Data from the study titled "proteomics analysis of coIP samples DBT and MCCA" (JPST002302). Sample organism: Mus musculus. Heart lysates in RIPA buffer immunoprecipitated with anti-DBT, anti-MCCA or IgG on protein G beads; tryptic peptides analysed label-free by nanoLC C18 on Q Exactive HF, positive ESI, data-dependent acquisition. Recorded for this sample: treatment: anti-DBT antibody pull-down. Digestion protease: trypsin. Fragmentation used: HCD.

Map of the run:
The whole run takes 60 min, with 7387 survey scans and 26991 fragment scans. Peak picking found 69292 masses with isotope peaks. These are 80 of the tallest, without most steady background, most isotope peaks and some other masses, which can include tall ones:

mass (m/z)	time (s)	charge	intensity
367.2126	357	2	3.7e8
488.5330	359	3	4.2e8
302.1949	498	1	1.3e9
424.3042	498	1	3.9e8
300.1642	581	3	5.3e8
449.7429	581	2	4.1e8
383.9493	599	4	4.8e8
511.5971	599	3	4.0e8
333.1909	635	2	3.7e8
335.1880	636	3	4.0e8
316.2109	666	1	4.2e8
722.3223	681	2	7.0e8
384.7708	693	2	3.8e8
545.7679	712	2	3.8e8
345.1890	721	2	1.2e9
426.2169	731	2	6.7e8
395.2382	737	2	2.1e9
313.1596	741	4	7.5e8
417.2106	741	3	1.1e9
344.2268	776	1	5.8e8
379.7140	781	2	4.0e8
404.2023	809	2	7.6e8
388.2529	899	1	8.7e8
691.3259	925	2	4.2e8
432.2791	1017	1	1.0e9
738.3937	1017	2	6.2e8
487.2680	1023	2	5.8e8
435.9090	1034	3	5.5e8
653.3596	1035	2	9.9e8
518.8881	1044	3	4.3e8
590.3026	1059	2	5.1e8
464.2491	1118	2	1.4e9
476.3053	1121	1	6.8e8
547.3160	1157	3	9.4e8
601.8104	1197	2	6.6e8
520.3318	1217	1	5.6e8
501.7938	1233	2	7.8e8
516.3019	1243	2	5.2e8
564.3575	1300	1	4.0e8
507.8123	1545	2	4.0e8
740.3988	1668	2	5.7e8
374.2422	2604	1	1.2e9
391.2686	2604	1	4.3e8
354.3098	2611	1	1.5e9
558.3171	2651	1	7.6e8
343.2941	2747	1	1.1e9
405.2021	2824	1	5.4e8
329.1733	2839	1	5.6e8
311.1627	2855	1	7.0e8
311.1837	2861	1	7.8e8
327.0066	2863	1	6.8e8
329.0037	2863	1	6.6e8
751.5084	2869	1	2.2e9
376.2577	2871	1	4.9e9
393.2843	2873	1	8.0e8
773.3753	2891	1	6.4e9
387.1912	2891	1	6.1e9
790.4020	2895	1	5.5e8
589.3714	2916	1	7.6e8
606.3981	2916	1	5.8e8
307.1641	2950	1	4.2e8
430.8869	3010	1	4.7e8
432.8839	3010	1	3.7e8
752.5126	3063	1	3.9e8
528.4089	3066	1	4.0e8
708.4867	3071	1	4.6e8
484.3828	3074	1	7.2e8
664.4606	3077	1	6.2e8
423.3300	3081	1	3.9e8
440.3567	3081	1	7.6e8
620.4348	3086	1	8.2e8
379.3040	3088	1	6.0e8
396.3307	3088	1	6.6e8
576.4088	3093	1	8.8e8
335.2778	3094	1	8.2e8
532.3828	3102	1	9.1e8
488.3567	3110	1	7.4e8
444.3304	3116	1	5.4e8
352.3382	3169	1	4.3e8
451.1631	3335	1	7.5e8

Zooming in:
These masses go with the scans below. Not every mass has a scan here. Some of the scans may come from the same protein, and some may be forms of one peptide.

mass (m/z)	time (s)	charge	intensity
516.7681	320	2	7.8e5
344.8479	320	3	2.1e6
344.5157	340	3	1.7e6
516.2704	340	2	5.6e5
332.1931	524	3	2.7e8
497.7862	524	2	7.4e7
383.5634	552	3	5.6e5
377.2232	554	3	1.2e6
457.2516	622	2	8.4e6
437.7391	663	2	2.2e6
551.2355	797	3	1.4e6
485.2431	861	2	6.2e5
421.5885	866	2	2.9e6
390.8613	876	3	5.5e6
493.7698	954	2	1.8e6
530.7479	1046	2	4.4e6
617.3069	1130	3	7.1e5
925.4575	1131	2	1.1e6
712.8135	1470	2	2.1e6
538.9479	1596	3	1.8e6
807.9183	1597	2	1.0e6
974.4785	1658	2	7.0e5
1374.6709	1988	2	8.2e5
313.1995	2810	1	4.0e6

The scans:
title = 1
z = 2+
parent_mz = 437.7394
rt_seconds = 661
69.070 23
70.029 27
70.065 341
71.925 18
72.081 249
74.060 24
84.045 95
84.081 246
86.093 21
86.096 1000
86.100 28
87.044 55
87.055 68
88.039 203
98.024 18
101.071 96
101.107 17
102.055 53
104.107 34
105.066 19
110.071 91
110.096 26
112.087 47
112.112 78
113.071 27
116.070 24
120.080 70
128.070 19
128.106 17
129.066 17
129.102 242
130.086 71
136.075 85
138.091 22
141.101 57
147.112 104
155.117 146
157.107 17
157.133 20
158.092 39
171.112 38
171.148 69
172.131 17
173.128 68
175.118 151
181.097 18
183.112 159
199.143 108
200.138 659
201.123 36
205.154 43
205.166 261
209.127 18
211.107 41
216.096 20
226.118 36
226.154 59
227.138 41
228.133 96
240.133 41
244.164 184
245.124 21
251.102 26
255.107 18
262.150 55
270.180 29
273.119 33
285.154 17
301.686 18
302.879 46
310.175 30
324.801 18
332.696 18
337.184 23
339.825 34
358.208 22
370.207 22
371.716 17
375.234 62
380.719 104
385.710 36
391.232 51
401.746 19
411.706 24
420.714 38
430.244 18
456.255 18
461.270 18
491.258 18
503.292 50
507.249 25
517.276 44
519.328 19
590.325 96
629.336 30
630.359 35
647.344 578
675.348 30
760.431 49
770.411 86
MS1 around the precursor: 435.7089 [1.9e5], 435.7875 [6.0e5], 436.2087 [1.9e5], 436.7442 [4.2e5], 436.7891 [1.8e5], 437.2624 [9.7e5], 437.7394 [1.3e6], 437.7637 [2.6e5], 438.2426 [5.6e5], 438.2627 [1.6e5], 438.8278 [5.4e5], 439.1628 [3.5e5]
Fragment ions:
84.045  imm Q-NH3
86.096  imm L/I
87.055  a1
101.071  imm Q
112.087  imm R-NH3
157.107  y1-H2O
158.092  y1-NH3
175.118  y1
200.138  a2
211.107  b2-NH3
228.133  b2
245.124  y2-NH3
255.107  int. GSQ-H2O
262.150  y2
273.119  int. GSQ
285.154  b3
358.208  y3-NH3
371.716  y7-H2O++
375.234  y3
380.719  y7++
503.292  y4
590.325  y5
629.336  y6-H2O
647.344  y6
760.431  y7
Sequence: NLGSQLSR
Est. probability: 0.99

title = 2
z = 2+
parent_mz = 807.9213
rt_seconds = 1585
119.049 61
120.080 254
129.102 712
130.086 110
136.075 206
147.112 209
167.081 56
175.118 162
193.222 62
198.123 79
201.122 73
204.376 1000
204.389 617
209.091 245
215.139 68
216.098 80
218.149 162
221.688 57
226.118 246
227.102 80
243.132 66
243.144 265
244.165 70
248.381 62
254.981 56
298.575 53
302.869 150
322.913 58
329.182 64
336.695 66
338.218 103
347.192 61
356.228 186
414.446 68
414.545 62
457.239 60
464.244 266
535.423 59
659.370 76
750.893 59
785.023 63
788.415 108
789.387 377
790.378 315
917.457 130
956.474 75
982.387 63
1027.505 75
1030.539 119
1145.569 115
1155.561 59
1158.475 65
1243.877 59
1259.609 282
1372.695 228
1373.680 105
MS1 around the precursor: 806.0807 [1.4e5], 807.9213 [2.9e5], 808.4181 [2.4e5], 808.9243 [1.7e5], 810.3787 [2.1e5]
Fragment ions:
129.102  y1-H2O
130.086  y1-NH3
147.112  y1
201.122  y2-NH3
218.149  y2
226.118  b2-NH3
243.144  b2
329.182  y3-H2O
338.218  b3-H2O
347.192  y3
356.228  b3
457.239  y4-H2O
659.370  y6
750.893  y13++
788.415  y7
917.457  y8
956.474  b8
1027.505  b9
1030.539  y9
1145.569  y10
1259.609  y11
1372.695  y12
Sequence: NKLNDLEEALQQ[+0.9840]AK
Est. probability: 0.95
Also possible: NKLNDLEEALQ[+0.9840]QAK, 0.05

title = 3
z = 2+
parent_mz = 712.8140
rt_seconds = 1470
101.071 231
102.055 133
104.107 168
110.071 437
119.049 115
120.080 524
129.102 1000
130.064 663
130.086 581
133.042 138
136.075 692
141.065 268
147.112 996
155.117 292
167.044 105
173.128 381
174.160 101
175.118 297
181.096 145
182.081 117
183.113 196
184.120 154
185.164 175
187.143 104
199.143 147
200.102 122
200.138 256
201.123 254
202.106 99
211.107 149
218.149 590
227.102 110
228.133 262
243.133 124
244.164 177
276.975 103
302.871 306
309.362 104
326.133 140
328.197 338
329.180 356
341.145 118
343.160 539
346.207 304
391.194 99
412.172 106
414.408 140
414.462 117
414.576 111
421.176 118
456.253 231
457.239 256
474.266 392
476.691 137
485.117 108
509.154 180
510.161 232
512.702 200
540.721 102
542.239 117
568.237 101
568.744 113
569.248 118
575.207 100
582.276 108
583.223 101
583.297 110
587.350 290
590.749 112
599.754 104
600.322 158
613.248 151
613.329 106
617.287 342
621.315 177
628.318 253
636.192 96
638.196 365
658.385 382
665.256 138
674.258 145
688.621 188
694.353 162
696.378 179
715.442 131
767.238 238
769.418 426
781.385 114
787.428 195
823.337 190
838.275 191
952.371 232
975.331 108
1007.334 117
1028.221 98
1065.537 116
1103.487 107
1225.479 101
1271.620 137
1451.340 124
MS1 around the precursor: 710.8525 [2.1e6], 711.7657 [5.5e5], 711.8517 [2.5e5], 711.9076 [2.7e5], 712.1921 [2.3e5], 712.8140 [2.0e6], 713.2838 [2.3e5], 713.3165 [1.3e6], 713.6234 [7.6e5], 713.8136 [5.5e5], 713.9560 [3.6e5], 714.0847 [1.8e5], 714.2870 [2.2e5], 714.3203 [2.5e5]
Fragment ions:
101.071  imm Q
102.055  imm E
129.102  y1-H2O
130.086  y1-NH3
147.112  y1
200.138  a2
201.123  y2-NH3
211.107  b2-NH3
218.149  y2
228.133  b2
326.133  b3-NH3
328.197  y3-H2O
329.180  y3-NH3
343.160  b3
346.207  y3
456.253  y4-H2O
457.239  y4-NH3
474.266  y4
587.350  y5
638.196  b5
658.385  y6
767.238  b6
769.418  y7-H2O
787.428  y7
838.275  b7
Sequence: LNDLEEALQQAK + an iron(III) ion in place of three protons (+52.911 Da) (site open)
Est. probability: 0.90

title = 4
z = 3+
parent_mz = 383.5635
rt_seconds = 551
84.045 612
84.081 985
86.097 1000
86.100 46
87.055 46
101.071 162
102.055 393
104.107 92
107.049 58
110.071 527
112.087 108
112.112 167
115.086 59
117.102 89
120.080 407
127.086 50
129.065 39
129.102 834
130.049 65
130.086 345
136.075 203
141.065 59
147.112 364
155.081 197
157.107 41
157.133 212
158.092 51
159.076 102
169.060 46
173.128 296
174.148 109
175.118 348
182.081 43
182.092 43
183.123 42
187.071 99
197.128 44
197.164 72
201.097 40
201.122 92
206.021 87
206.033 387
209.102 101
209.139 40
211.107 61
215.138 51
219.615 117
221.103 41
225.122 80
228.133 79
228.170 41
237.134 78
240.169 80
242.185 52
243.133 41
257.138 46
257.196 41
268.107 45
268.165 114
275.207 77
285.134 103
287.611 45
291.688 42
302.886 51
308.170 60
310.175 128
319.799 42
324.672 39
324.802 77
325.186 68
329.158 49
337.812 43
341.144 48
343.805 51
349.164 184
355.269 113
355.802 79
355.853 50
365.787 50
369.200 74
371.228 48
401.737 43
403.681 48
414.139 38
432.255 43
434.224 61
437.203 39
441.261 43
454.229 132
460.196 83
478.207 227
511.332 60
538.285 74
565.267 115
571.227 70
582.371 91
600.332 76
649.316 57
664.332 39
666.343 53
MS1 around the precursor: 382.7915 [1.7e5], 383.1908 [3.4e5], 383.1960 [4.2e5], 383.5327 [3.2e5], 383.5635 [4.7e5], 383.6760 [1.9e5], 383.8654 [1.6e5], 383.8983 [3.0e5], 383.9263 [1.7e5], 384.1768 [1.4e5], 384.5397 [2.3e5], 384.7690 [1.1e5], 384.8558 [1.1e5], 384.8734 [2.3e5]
Fragment ions:
84.045  imm E-H2O
84.081  imm K-NH3
86.097  imm L/I
101.071  imm Q
102.055  imm E
110.071  imm H
112.112  a1
129.102  y1-H2O
130.086  y1-NH3
147.112  y1
240.169  a2
257.196  y2-H2O
268.165  b2
275.207  y2
291.688  y5++
308.170  int. AHV
325.186  b3
432.255  y8-H2O++
437.203  b4-NH3
441.261  y8++
454.229  b4
511.332  y4
582.371  y5
Sequence: [+26.0157]-LQGEIAHVKK
Est. probability: 0.75

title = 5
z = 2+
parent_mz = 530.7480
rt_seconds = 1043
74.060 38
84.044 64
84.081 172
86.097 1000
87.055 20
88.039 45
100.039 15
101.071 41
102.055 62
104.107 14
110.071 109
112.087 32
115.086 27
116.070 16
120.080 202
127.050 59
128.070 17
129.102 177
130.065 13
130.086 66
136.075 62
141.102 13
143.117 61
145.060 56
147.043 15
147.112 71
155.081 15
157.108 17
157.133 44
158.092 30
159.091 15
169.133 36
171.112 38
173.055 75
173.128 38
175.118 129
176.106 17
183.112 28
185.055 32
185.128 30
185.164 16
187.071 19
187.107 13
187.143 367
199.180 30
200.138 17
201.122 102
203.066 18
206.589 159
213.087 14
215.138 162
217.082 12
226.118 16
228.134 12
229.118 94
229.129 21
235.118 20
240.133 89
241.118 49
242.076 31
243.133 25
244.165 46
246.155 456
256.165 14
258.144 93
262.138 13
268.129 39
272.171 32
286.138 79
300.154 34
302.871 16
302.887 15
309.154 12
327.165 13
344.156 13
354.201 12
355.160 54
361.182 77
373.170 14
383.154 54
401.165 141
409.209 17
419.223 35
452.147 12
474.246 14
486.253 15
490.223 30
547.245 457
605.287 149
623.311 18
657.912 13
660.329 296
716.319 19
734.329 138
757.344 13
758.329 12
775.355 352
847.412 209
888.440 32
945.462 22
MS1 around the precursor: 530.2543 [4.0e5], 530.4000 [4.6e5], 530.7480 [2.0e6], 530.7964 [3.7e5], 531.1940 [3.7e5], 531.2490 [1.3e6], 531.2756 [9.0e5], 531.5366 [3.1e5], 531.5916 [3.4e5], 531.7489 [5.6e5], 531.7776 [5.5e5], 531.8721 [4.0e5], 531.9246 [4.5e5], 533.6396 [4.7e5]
Fragment ions:
84.044  imm E-H2O
86.097  imm L/I
88.039  a1
101.071  imm Q
102.055  imm E
112.087  imm R-NH3
145.060  a2
157.108  y1-H2O
158.092  y1-NH3
173.055  b2
175.118  y1
268.129  int. GEV-H2O
286.138  int. GEV
373.170  a4
383.154  b4-H2O
401.165  b4
547.245  y4
660.329  y5
888.440  y7
945.462  y8
Sequence: DGEVLEDQR
Est. probability: 0.98

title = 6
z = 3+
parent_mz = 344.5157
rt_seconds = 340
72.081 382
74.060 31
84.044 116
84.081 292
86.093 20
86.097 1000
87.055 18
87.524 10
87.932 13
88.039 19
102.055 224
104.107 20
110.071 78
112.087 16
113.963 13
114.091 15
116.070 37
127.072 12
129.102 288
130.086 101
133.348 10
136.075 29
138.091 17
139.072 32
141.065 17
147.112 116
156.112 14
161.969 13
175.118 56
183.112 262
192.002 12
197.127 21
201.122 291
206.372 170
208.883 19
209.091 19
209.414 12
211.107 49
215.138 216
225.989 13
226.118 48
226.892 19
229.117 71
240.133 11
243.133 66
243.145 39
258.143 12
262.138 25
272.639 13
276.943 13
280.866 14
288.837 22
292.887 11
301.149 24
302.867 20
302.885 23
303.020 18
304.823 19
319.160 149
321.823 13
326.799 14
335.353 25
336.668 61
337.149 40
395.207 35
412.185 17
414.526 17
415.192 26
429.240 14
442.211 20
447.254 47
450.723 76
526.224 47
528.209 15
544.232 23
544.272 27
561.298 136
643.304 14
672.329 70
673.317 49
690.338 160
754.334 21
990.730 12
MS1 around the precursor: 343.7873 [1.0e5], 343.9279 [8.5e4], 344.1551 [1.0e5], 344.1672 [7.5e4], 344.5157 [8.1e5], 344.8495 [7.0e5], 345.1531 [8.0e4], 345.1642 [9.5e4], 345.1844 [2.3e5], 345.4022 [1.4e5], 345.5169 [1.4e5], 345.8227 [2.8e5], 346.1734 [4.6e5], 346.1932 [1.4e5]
Fragment ions:
72.081  imm V
74.060  y1++
84.044  imm E-H2O
84.081  imm K-NH3
86.097  imm L/I
87.055  imm N
88.039  imm D
102.055  imm E
129.102  y1-H2O
130.086  y1-NH3
147.112  y1
201.122  int. EV-CO
211.107  int. EV-H2O
215.138  a2
229.117  int. EV
243.133  b2
243.145  int. NK
262.138  y2
272.639  y5-NH3++
301.149  y3-H2O
319.160  y3
336.668  y6-H2O++
395.207  y7++
415.192  int. NKGD
429.240  y4-H2O
447.254  y4
450.723  y8-H2O++
544.272  y5-NH3
561.298  y5
672.329  y6-H2O
673.317  y6-NH3
690.338  y6
Sequence: LEVENKGDK
Est. probability: 0.99

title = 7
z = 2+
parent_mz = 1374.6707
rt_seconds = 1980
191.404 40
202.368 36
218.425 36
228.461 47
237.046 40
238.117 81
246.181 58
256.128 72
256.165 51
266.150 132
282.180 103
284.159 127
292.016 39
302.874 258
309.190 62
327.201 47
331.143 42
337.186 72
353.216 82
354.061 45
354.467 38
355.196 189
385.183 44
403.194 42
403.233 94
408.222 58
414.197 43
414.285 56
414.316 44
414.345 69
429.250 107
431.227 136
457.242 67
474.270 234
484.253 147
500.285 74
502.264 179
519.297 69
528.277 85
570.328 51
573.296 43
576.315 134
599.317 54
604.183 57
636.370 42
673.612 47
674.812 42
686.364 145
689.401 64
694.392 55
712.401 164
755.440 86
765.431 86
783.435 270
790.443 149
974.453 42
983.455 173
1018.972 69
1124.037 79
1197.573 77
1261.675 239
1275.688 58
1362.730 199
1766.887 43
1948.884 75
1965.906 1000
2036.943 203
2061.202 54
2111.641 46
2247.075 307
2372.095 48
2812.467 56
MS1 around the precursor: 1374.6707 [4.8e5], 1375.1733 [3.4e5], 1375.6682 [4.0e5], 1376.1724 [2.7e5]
Fragment ions: nothing assigned
Sequence: unassigned

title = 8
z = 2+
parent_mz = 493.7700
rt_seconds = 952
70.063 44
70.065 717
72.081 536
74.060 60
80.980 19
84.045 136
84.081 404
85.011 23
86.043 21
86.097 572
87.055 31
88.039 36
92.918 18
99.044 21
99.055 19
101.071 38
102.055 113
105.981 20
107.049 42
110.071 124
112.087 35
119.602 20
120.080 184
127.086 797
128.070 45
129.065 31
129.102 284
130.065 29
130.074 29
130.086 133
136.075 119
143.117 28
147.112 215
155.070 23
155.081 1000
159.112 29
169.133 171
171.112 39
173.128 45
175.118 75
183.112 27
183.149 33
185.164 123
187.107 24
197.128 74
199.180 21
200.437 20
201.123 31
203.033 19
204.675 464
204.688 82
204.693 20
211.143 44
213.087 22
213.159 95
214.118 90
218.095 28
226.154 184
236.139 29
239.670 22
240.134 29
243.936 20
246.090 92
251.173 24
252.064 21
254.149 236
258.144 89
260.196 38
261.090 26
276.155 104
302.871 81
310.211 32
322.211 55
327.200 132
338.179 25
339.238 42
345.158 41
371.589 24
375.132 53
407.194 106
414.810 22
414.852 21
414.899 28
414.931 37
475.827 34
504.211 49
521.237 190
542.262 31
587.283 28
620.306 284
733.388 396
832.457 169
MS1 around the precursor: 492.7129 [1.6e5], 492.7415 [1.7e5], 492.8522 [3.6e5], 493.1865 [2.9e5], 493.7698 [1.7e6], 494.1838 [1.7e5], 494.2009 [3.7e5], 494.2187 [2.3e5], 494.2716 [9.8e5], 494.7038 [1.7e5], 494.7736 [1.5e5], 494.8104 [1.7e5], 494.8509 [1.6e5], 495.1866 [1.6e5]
Fragment ions:
70.065  imm P
72.081  imm V
84.045  imm E-H2O
84.081  imm K-NH3
86.097  imm L/I
87.055  imm N
102.055  imm E
127.086  a2
129.102  y1-H2O
130.086  y1-NH3
147.112  y1
155.081  b2
169.133  int. PV-CO
185.164  int. VL-CO
197.128  int. PV
213.159  int. VL
214.118  int. VN
218.095  int. NM-CO
226.154  a3
236.139  b3-H2O
246.090  int. NM
254.149  b3
258.144  y2-H2O
261.090  int. ME
276.155  y2
310.211  int. PVL
327.200  int. LVN
345.158  int. VNM
375.132  int. NME
407.194  y3
504.211  y4-NH3
521.237  y4
620.306  y5
733.388  y6
832.457  y7
Sequence: GPVLVNMEK
Est. probability: 0.99

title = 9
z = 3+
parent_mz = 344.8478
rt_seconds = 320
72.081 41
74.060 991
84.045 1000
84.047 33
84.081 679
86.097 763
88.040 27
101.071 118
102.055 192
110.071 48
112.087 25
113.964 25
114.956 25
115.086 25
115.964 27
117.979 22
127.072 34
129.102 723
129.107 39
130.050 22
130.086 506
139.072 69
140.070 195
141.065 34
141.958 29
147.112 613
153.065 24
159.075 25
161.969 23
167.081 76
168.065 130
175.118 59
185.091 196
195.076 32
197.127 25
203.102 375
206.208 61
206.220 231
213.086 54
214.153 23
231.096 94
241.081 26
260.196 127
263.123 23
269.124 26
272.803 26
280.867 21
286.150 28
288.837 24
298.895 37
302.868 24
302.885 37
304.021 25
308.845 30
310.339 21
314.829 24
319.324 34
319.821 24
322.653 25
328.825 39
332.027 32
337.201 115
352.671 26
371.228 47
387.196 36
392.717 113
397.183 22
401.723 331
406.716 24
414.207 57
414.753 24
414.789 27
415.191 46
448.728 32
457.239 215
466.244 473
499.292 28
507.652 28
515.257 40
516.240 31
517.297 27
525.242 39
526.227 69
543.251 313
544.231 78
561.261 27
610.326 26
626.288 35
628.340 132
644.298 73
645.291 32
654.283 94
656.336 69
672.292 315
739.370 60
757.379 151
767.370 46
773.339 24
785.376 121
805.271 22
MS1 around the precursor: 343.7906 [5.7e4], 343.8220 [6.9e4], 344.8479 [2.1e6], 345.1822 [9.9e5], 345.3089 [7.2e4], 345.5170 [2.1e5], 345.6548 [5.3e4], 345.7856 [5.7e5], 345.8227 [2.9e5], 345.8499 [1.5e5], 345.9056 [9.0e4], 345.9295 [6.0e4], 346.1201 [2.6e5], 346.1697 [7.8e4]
Fragment ions:
74.060  y1++
84.045  imm E-H2O
84.081  imm K-NH3
86.097  imm L/I
101.071  imm Q
102.055  imm E
112.087  imm R-NH3
129.102  y1-H2O
130.086  y1-NH3
147.112  y1
203.102  a2
213.086  b2-H2O
231.096  b2
260.196  y2
286.150  int. ER
337.201  y5++
371.228  y3-NH3
392.717  y6-H2O++
397.183  int. EER-H2O
401.723  y6++
414.207  int. REQ
415.191  int. EER
457.239  y7-H2O++
466.244  y7++
499.292  y4-H2O
516.240  b4
517.297  y4
543.251  int. EREQ
544.231  int. EERE
773.339  b6
Sequence: TEEREQIK
Est. probability: 0.85

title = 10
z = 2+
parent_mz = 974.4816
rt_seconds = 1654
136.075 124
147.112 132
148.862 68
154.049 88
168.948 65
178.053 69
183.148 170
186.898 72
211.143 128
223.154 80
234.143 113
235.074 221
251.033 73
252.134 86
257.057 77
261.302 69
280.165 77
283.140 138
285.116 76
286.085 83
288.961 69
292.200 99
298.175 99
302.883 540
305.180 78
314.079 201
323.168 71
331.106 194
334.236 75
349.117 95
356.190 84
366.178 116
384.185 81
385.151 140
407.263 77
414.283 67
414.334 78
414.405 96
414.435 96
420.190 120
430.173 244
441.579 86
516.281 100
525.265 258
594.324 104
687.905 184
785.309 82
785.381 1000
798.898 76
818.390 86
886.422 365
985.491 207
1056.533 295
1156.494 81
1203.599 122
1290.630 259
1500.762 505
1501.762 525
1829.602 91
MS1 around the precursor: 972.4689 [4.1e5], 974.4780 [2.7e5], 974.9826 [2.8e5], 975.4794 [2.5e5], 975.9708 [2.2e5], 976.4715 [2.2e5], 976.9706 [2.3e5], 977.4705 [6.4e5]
Fragment ions:
136.075  imm Y
147.112  y1
183.148  int. PL-CO
211.143  int. PL
234.143  y2
235.074  int. SM[+15.9949]
280.165  int. PLS-H2O
283.140  b4-H2O
298.175  int. PLS
305.180  y3
384.185  b5-CH4SO
430.173  b5-H2O
516.281  int. PLSFA
525.265  y5
594.324  b7-CH4SO
785.381  y7
886.422  y8
985.491  y9
1056.533  y10
1203.599  y11
1290.630  y12
1500.762  y14
1501.762  y14 iso1
Sequence: GGVSM[+15.9949]PLSFAVTPYGYASK
Est. probability: 0.99

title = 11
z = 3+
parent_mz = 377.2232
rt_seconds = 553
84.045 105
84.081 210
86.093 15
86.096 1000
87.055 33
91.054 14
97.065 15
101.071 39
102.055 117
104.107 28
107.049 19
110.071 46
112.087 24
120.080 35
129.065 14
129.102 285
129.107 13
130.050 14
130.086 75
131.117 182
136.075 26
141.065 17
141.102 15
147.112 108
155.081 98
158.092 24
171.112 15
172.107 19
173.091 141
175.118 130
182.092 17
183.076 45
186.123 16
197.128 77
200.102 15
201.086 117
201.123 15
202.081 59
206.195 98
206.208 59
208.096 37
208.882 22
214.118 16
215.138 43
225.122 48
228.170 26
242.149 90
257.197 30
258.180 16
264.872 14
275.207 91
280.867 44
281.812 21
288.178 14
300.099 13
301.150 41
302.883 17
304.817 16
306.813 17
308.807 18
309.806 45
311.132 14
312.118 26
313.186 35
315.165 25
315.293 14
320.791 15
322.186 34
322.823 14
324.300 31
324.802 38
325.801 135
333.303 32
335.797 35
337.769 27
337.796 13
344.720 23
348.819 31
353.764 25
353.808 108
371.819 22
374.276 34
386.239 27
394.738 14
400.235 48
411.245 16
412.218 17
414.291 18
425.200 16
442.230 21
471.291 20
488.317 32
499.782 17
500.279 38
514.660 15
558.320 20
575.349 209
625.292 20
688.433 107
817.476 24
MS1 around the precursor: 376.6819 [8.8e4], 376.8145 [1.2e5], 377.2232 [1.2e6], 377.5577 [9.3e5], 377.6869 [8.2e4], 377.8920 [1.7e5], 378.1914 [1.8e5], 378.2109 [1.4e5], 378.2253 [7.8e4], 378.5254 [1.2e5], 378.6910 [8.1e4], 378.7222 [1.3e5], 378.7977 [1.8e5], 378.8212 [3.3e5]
Fragment ions:
84.045  imm E-H2O
84.081  imm K-NH3
86.096  imm L/I
87.055  imm N
101.071  imm Q
102.055  imm E
129.102  y1-H2O
130.086  y1-NH3
147.112  y1
225.122  b2-NH3
242.149  b2
257.197  y2-H2O
258.180  y2-NH3
275.207  y2
288.178  y5++
301.150  int. SNV
313.186  b3
315.165  int. ISN
344.720  y6++
374.276  y3
400.235  y7-H2O++
425.200  b4-NH3
442.230  b4
471.291  y4-NH3
488.317  y4
499.782  y9-H2O++
500.279  y9-NH3++
558.320  y5-NH3
575.349  y5
688.433  y6
817.476  y7
Sequence: LQAEISNVKK
Est. probability: 0.99

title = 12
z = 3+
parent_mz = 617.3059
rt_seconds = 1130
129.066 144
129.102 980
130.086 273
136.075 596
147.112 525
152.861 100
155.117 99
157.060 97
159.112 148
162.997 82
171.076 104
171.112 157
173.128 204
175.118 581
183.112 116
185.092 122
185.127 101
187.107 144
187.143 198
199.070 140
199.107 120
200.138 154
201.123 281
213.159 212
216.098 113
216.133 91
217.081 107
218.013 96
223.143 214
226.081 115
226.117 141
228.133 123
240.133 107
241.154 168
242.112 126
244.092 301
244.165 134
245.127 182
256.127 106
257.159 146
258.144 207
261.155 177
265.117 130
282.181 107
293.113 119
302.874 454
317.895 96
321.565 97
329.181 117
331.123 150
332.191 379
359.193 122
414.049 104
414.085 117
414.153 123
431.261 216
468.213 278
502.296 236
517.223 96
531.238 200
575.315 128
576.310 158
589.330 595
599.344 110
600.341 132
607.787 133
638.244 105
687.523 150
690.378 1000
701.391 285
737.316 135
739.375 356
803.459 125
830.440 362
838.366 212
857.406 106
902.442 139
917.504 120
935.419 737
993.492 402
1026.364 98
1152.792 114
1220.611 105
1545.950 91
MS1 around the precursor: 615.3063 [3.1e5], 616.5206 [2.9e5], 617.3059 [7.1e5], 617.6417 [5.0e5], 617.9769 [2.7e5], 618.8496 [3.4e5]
Fragment ions:
129.102  y1-H2O
130.086  y1-NH3
147.112  y1
159.112  a2
187.107  b2
216.133  y4++
228.133  int. AVG
256.127  b3-H2O
257.159  y2-H2O
258.144  y2-NH3
329.181  int. QLS
331.123  int. SDQ
332.191  y3
359.193  int. TSAV
431.261  y4
502.296  y5
517.223  b5
589.330  y6
690.378  y7
803.459  y8
917.504  y9
1220.611  y12
Sequence: VSSDQLSSENLTSAVGQK
Est. probability: 0.99

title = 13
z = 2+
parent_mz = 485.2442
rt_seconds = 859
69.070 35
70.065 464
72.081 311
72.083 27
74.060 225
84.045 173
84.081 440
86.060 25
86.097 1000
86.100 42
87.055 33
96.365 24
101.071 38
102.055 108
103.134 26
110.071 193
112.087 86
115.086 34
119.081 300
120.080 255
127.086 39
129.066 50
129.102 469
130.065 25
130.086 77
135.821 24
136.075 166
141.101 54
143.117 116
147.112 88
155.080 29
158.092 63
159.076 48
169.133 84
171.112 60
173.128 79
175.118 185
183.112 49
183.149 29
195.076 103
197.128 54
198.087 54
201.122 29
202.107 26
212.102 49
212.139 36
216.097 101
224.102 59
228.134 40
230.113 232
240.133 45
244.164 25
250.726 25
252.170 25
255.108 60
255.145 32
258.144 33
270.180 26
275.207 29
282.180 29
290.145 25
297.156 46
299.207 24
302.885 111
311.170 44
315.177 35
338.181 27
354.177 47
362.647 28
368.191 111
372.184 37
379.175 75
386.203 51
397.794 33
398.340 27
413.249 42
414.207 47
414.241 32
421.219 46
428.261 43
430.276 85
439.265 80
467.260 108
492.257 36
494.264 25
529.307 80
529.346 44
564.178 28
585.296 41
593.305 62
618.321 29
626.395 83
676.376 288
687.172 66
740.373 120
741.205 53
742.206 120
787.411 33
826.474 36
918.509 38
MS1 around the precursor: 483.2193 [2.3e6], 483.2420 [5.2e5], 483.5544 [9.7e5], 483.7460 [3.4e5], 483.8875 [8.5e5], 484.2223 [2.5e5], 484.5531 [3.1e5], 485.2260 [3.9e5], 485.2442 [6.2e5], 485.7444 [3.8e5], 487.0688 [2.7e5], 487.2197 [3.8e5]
Fragment ions:
74.060  a1
84.045  imm Q-NH3
86.097  imm L/I
101.071  imm Q
112.087  imm R-NH3
120.080  imm F
158.092  y1-NH3
175.118  y1
212.102  b2-H2O
230.113  b2
297.156  y5++
315.177  y3-CH4SO
379.175  y3
428.261  y4-CH4SO
492.257  y4
529.307  y5-CH4SO
593.305  y5
676.376  y6-CH4SO
740.373  y6
Sequence: TQFTIGM[+15.9949]R
Est. probability: 0.98

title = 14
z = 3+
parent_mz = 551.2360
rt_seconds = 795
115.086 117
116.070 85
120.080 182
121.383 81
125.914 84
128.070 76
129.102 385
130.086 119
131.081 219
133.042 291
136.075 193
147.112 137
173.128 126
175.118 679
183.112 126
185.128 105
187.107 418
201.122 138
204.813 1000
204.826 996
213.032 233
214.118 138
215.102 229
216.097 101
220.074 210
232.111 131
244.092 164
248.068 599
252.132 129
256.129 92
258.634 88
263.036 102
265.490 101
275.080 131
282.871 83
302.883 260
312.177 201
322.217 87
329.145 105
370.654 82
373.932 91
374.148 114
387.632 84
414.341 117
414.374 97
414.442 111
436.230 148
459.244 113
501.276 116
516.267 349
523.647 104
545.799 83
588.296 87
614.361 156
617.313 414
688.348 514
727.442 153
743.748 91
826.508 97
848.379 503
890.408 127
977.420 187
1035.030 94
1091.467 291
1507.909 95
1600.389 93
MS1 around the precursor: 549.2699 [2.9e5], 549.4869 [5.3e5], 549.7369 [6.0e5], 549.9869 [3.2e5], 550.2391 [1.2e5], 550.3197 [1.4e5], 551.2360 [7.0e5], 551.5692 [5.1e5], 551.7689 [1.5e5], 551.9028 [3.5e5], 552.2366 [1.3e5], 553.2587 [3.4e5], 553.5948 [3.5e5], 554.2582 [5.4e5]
Fragment ions:
120.080  imm F
133.042  imm C(cam)
175.118  y1
220.074  a2
248.068  b2
258.634  y4++
312.177  y2
329.145  int. DVN
459.244  y3
516.267  y4
617.313  y5
688.348  y6
848.379  y7
977.420  y8
1091.467  y9
Sequence: SC[+57.0215]VDVNEC[+57.0215]ATGFHR
Est. probability: 0.99

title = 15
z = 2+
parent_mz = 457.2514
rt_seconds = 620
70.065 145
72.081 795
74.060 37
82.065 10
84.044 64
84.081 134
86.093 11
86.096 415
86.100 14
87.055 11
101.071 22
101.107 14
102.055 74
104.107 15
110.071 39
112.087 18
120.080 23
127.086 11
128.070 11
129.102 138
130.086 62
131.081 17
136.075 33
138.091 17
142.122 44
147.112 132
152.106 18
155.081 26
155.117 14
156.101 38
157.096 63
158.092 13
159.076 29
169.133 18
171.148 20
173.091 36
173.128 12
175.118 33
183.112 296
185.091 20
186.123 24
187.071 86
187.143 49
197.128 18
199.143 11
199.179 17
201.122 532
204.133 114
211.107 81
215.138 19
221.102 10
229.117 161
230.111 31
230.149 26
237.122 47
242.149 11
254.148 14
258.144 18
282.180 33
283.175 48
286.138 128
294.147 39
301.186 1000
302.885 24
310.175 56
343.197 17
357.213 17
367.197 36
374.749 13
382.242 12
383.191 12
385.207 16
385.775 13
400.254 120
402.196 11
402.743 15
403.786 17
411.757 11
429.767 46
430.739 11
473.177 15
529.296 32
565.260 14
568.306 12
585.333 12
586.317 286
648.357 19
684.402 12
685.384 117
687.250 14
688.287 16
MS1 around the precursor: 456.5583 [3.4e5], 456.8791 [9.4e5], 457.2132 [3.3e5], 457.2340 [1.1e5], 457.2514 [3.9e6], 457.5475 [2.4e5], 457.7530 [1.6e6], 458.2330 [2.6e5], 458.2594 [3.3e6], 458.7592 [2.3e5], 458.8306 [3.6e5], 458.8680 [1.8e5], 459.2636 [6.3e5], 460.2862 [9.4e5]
Fragment ions:
70.065  imm P
72.081  imm V
84.044  imm E-H2O
84.081  imm K-NH3
101.107  imm K
102.055  a1
127.086  int. PG-CO
129.102  y1-H2O
130.086  y1-NH3
147.112  y1
155.081  int. PG
157.096  int. VG
159.076  int. GE-CO
169.133  int. VP-CO
171.148  int. VV-CO
186.123  y2-H2O
187.071  int. GE
197.128  int. VP
199.143  int. VV
201.122  a2
204.133  y2
211.107  b2-H2O
229.117  b2
254.148  int. VPG
283.175  y3-H2O
286.138  int. VGE
301.186  y3
310.175  b3-H2O
343.197  y7++
357.213  a4
367.197  b4-H2O
382.242  y4-H2O
383.191  int. GEVP
385.207  b4
400.254  y4
529.296  y5
568.306  y6-H2O
586.317  y6
685.384  y7
Sequence: EVVGEVPGK
Est. probability: 0.99

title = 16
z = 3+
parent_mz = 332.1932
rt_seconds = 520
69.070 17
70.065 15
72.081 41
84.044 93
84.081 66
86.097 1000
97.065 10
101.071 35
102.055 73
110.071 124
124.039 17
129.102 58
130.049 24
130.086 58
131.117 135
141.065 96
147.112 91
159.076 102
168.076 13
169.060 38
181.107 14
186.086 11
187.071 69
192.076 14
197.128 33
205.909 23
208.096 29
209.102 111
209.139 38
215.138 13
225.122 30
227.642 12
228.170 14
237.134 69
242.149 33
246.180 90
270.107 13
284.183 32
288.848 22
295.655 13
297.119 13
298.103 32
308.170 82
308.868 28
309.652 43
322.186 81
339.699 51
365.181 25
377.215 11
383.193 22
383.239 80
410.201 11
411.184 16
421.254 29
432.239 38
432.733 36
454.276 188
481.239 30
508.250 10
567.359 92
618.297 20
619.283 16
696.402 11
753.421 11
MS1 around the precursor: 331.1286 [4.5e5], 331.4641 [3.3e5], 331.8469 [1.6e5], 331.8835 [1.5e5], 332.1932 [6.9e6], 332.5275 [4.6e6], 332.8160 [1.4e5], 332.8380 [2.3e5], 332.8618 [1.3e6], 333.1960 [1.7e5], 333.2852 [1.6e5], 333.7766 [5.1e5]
Fragment ions:
72.081  imm V
84.044  imm E-H2O
84.081  imm K-NH3
86.097  imm L/I
101.071  imm Q
102.055  imm E
110.071  imm H
129.102  y1-H2O
130.086  y1-NH3
147.112  y1
159.076  int. GE-CO
169.060  int. GE-H2O
181.107  int. AH-CO
186.086  int. QG
187.071  int. GE
209.102  int. AH
209.139  int. HV-CO
225.122  b2-NH3
227.642  y4++
228.170  y2-H2O
237.134  int. HV
242.149  b2
246.180  y2
284.183  y5++
308.170  int. AHV
322.186  int. IAH
339.699  y6-H2O++
377.215  y7++
383.239  y3
410.201  b4-H2O
411.184  b4-NH3
421.254  int. IAHV
432.239  y8-H2O++
432.733  y8-NH3++
454.276  y4
567.359  y5
696.402  y6
753.421  y7
Sequence: LQGEIAHVK
Est. probability: 0.99

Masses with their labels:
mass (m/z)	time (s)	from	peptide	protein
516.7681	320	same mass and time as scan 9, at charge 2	TEEREQIK	KRT5 of Homo sapiens (or a close relative), a contaminant
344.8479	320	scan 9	TEEREQIK	KRT5 of Homo sapiens (or a close relative), a contaminant
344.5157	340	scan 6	LEVENKGDK	Myom1
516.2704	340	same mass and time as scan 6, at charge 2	LEVENKGDK	Myom1
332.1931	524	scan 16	LQGEIAHVK	KRT2 of Homo sapiens (or a close relative), a contaminant
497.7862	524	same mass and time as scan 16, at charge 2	LQGEIAHVK	KRT2 of Homo sapiens (or a close relative), a contaminant
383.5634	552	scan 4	[+26.0157]-LQGEIAHVKK (uncertain)	KRT2 of Homo sapiens (or a close relative), a contaminant, if the peptide is right
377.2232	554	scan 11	LQAEISNVKK	-
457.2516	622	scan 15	EVVGEVPGK	Myom1
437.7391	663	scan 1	NLGSQLSR	Col6a6
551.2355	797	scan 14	SC[+57.0215]VDVNEC[+57.0215]ATGFHR	Nid2
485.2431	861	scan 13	TQFTIGM[+15.9949]R	Col6a6
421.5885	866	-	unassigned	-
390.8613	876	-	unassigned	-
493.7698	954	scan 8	GPVLVNMEK	Vwa8
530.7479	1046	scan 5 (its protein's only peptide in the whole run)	DGEVLEDQR	C230071H18Rik protein (Q8C801) (rests on one peptide)
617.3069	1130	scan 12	VSSDQLSSENLTSAVGQK	Vwa8
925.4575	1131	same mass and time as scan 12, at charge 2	VSSDQLSSENLTSAVGQK	Vwa8
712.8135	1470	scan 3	LNDLEEALQQAK, carrying an iron(III) ion in place of three protons (+52.911 Da) at an undetermined site	KRT2 of Homo sapiens (or a close relative), a contaminant
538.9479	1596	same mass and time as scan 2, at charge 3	NKLNDLEEALQQ[+0.9840]AK (site uncertain)	KRT2 of Homo sapiens (or a close relative), a contaminant
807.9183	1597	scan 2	NKLNDLEEALQQ[+0.9840]AK (site uncertain)	KRT2 of Homo sapiens (or a close relative), a contaminant
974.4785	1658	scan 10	GGVSM[+15.9949]PLSFAVTPYGYASK	Myom1
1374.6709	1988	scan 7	unassigned	-
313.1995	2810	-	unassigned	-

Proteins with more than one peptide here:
- Scans 1 and 13: 2 peptides of Collagen alpha-6(VI) chain (Col6a6, Q8C6K9). These scans cover residues 1357-1372 of its 2265 residues.
- Scans 2, 3 and 16: 3 peptides of Keratin, type II cytoskeletal 2 epidermal (KRT2, P35908, Homo sapiens), a common contaminant. These scans cover residues 406-414 and 440-453 of its 639 residues. Scan 4 may belong here too.
- Scans 6, 10 and 15: 3 peptides of Myomesin-1 (Myom1, Q62234). These scans cover residues 364-382, 956-964 and 1166-1174 of its 1667 residues.
- Scans 8 and 12: 2 peptides of von Willebrand factor A domain-containing protein 8 (Vwa8, Q8CC88). These scans cover residues 1075-1083 and 1334-1351 of its 1905 residues.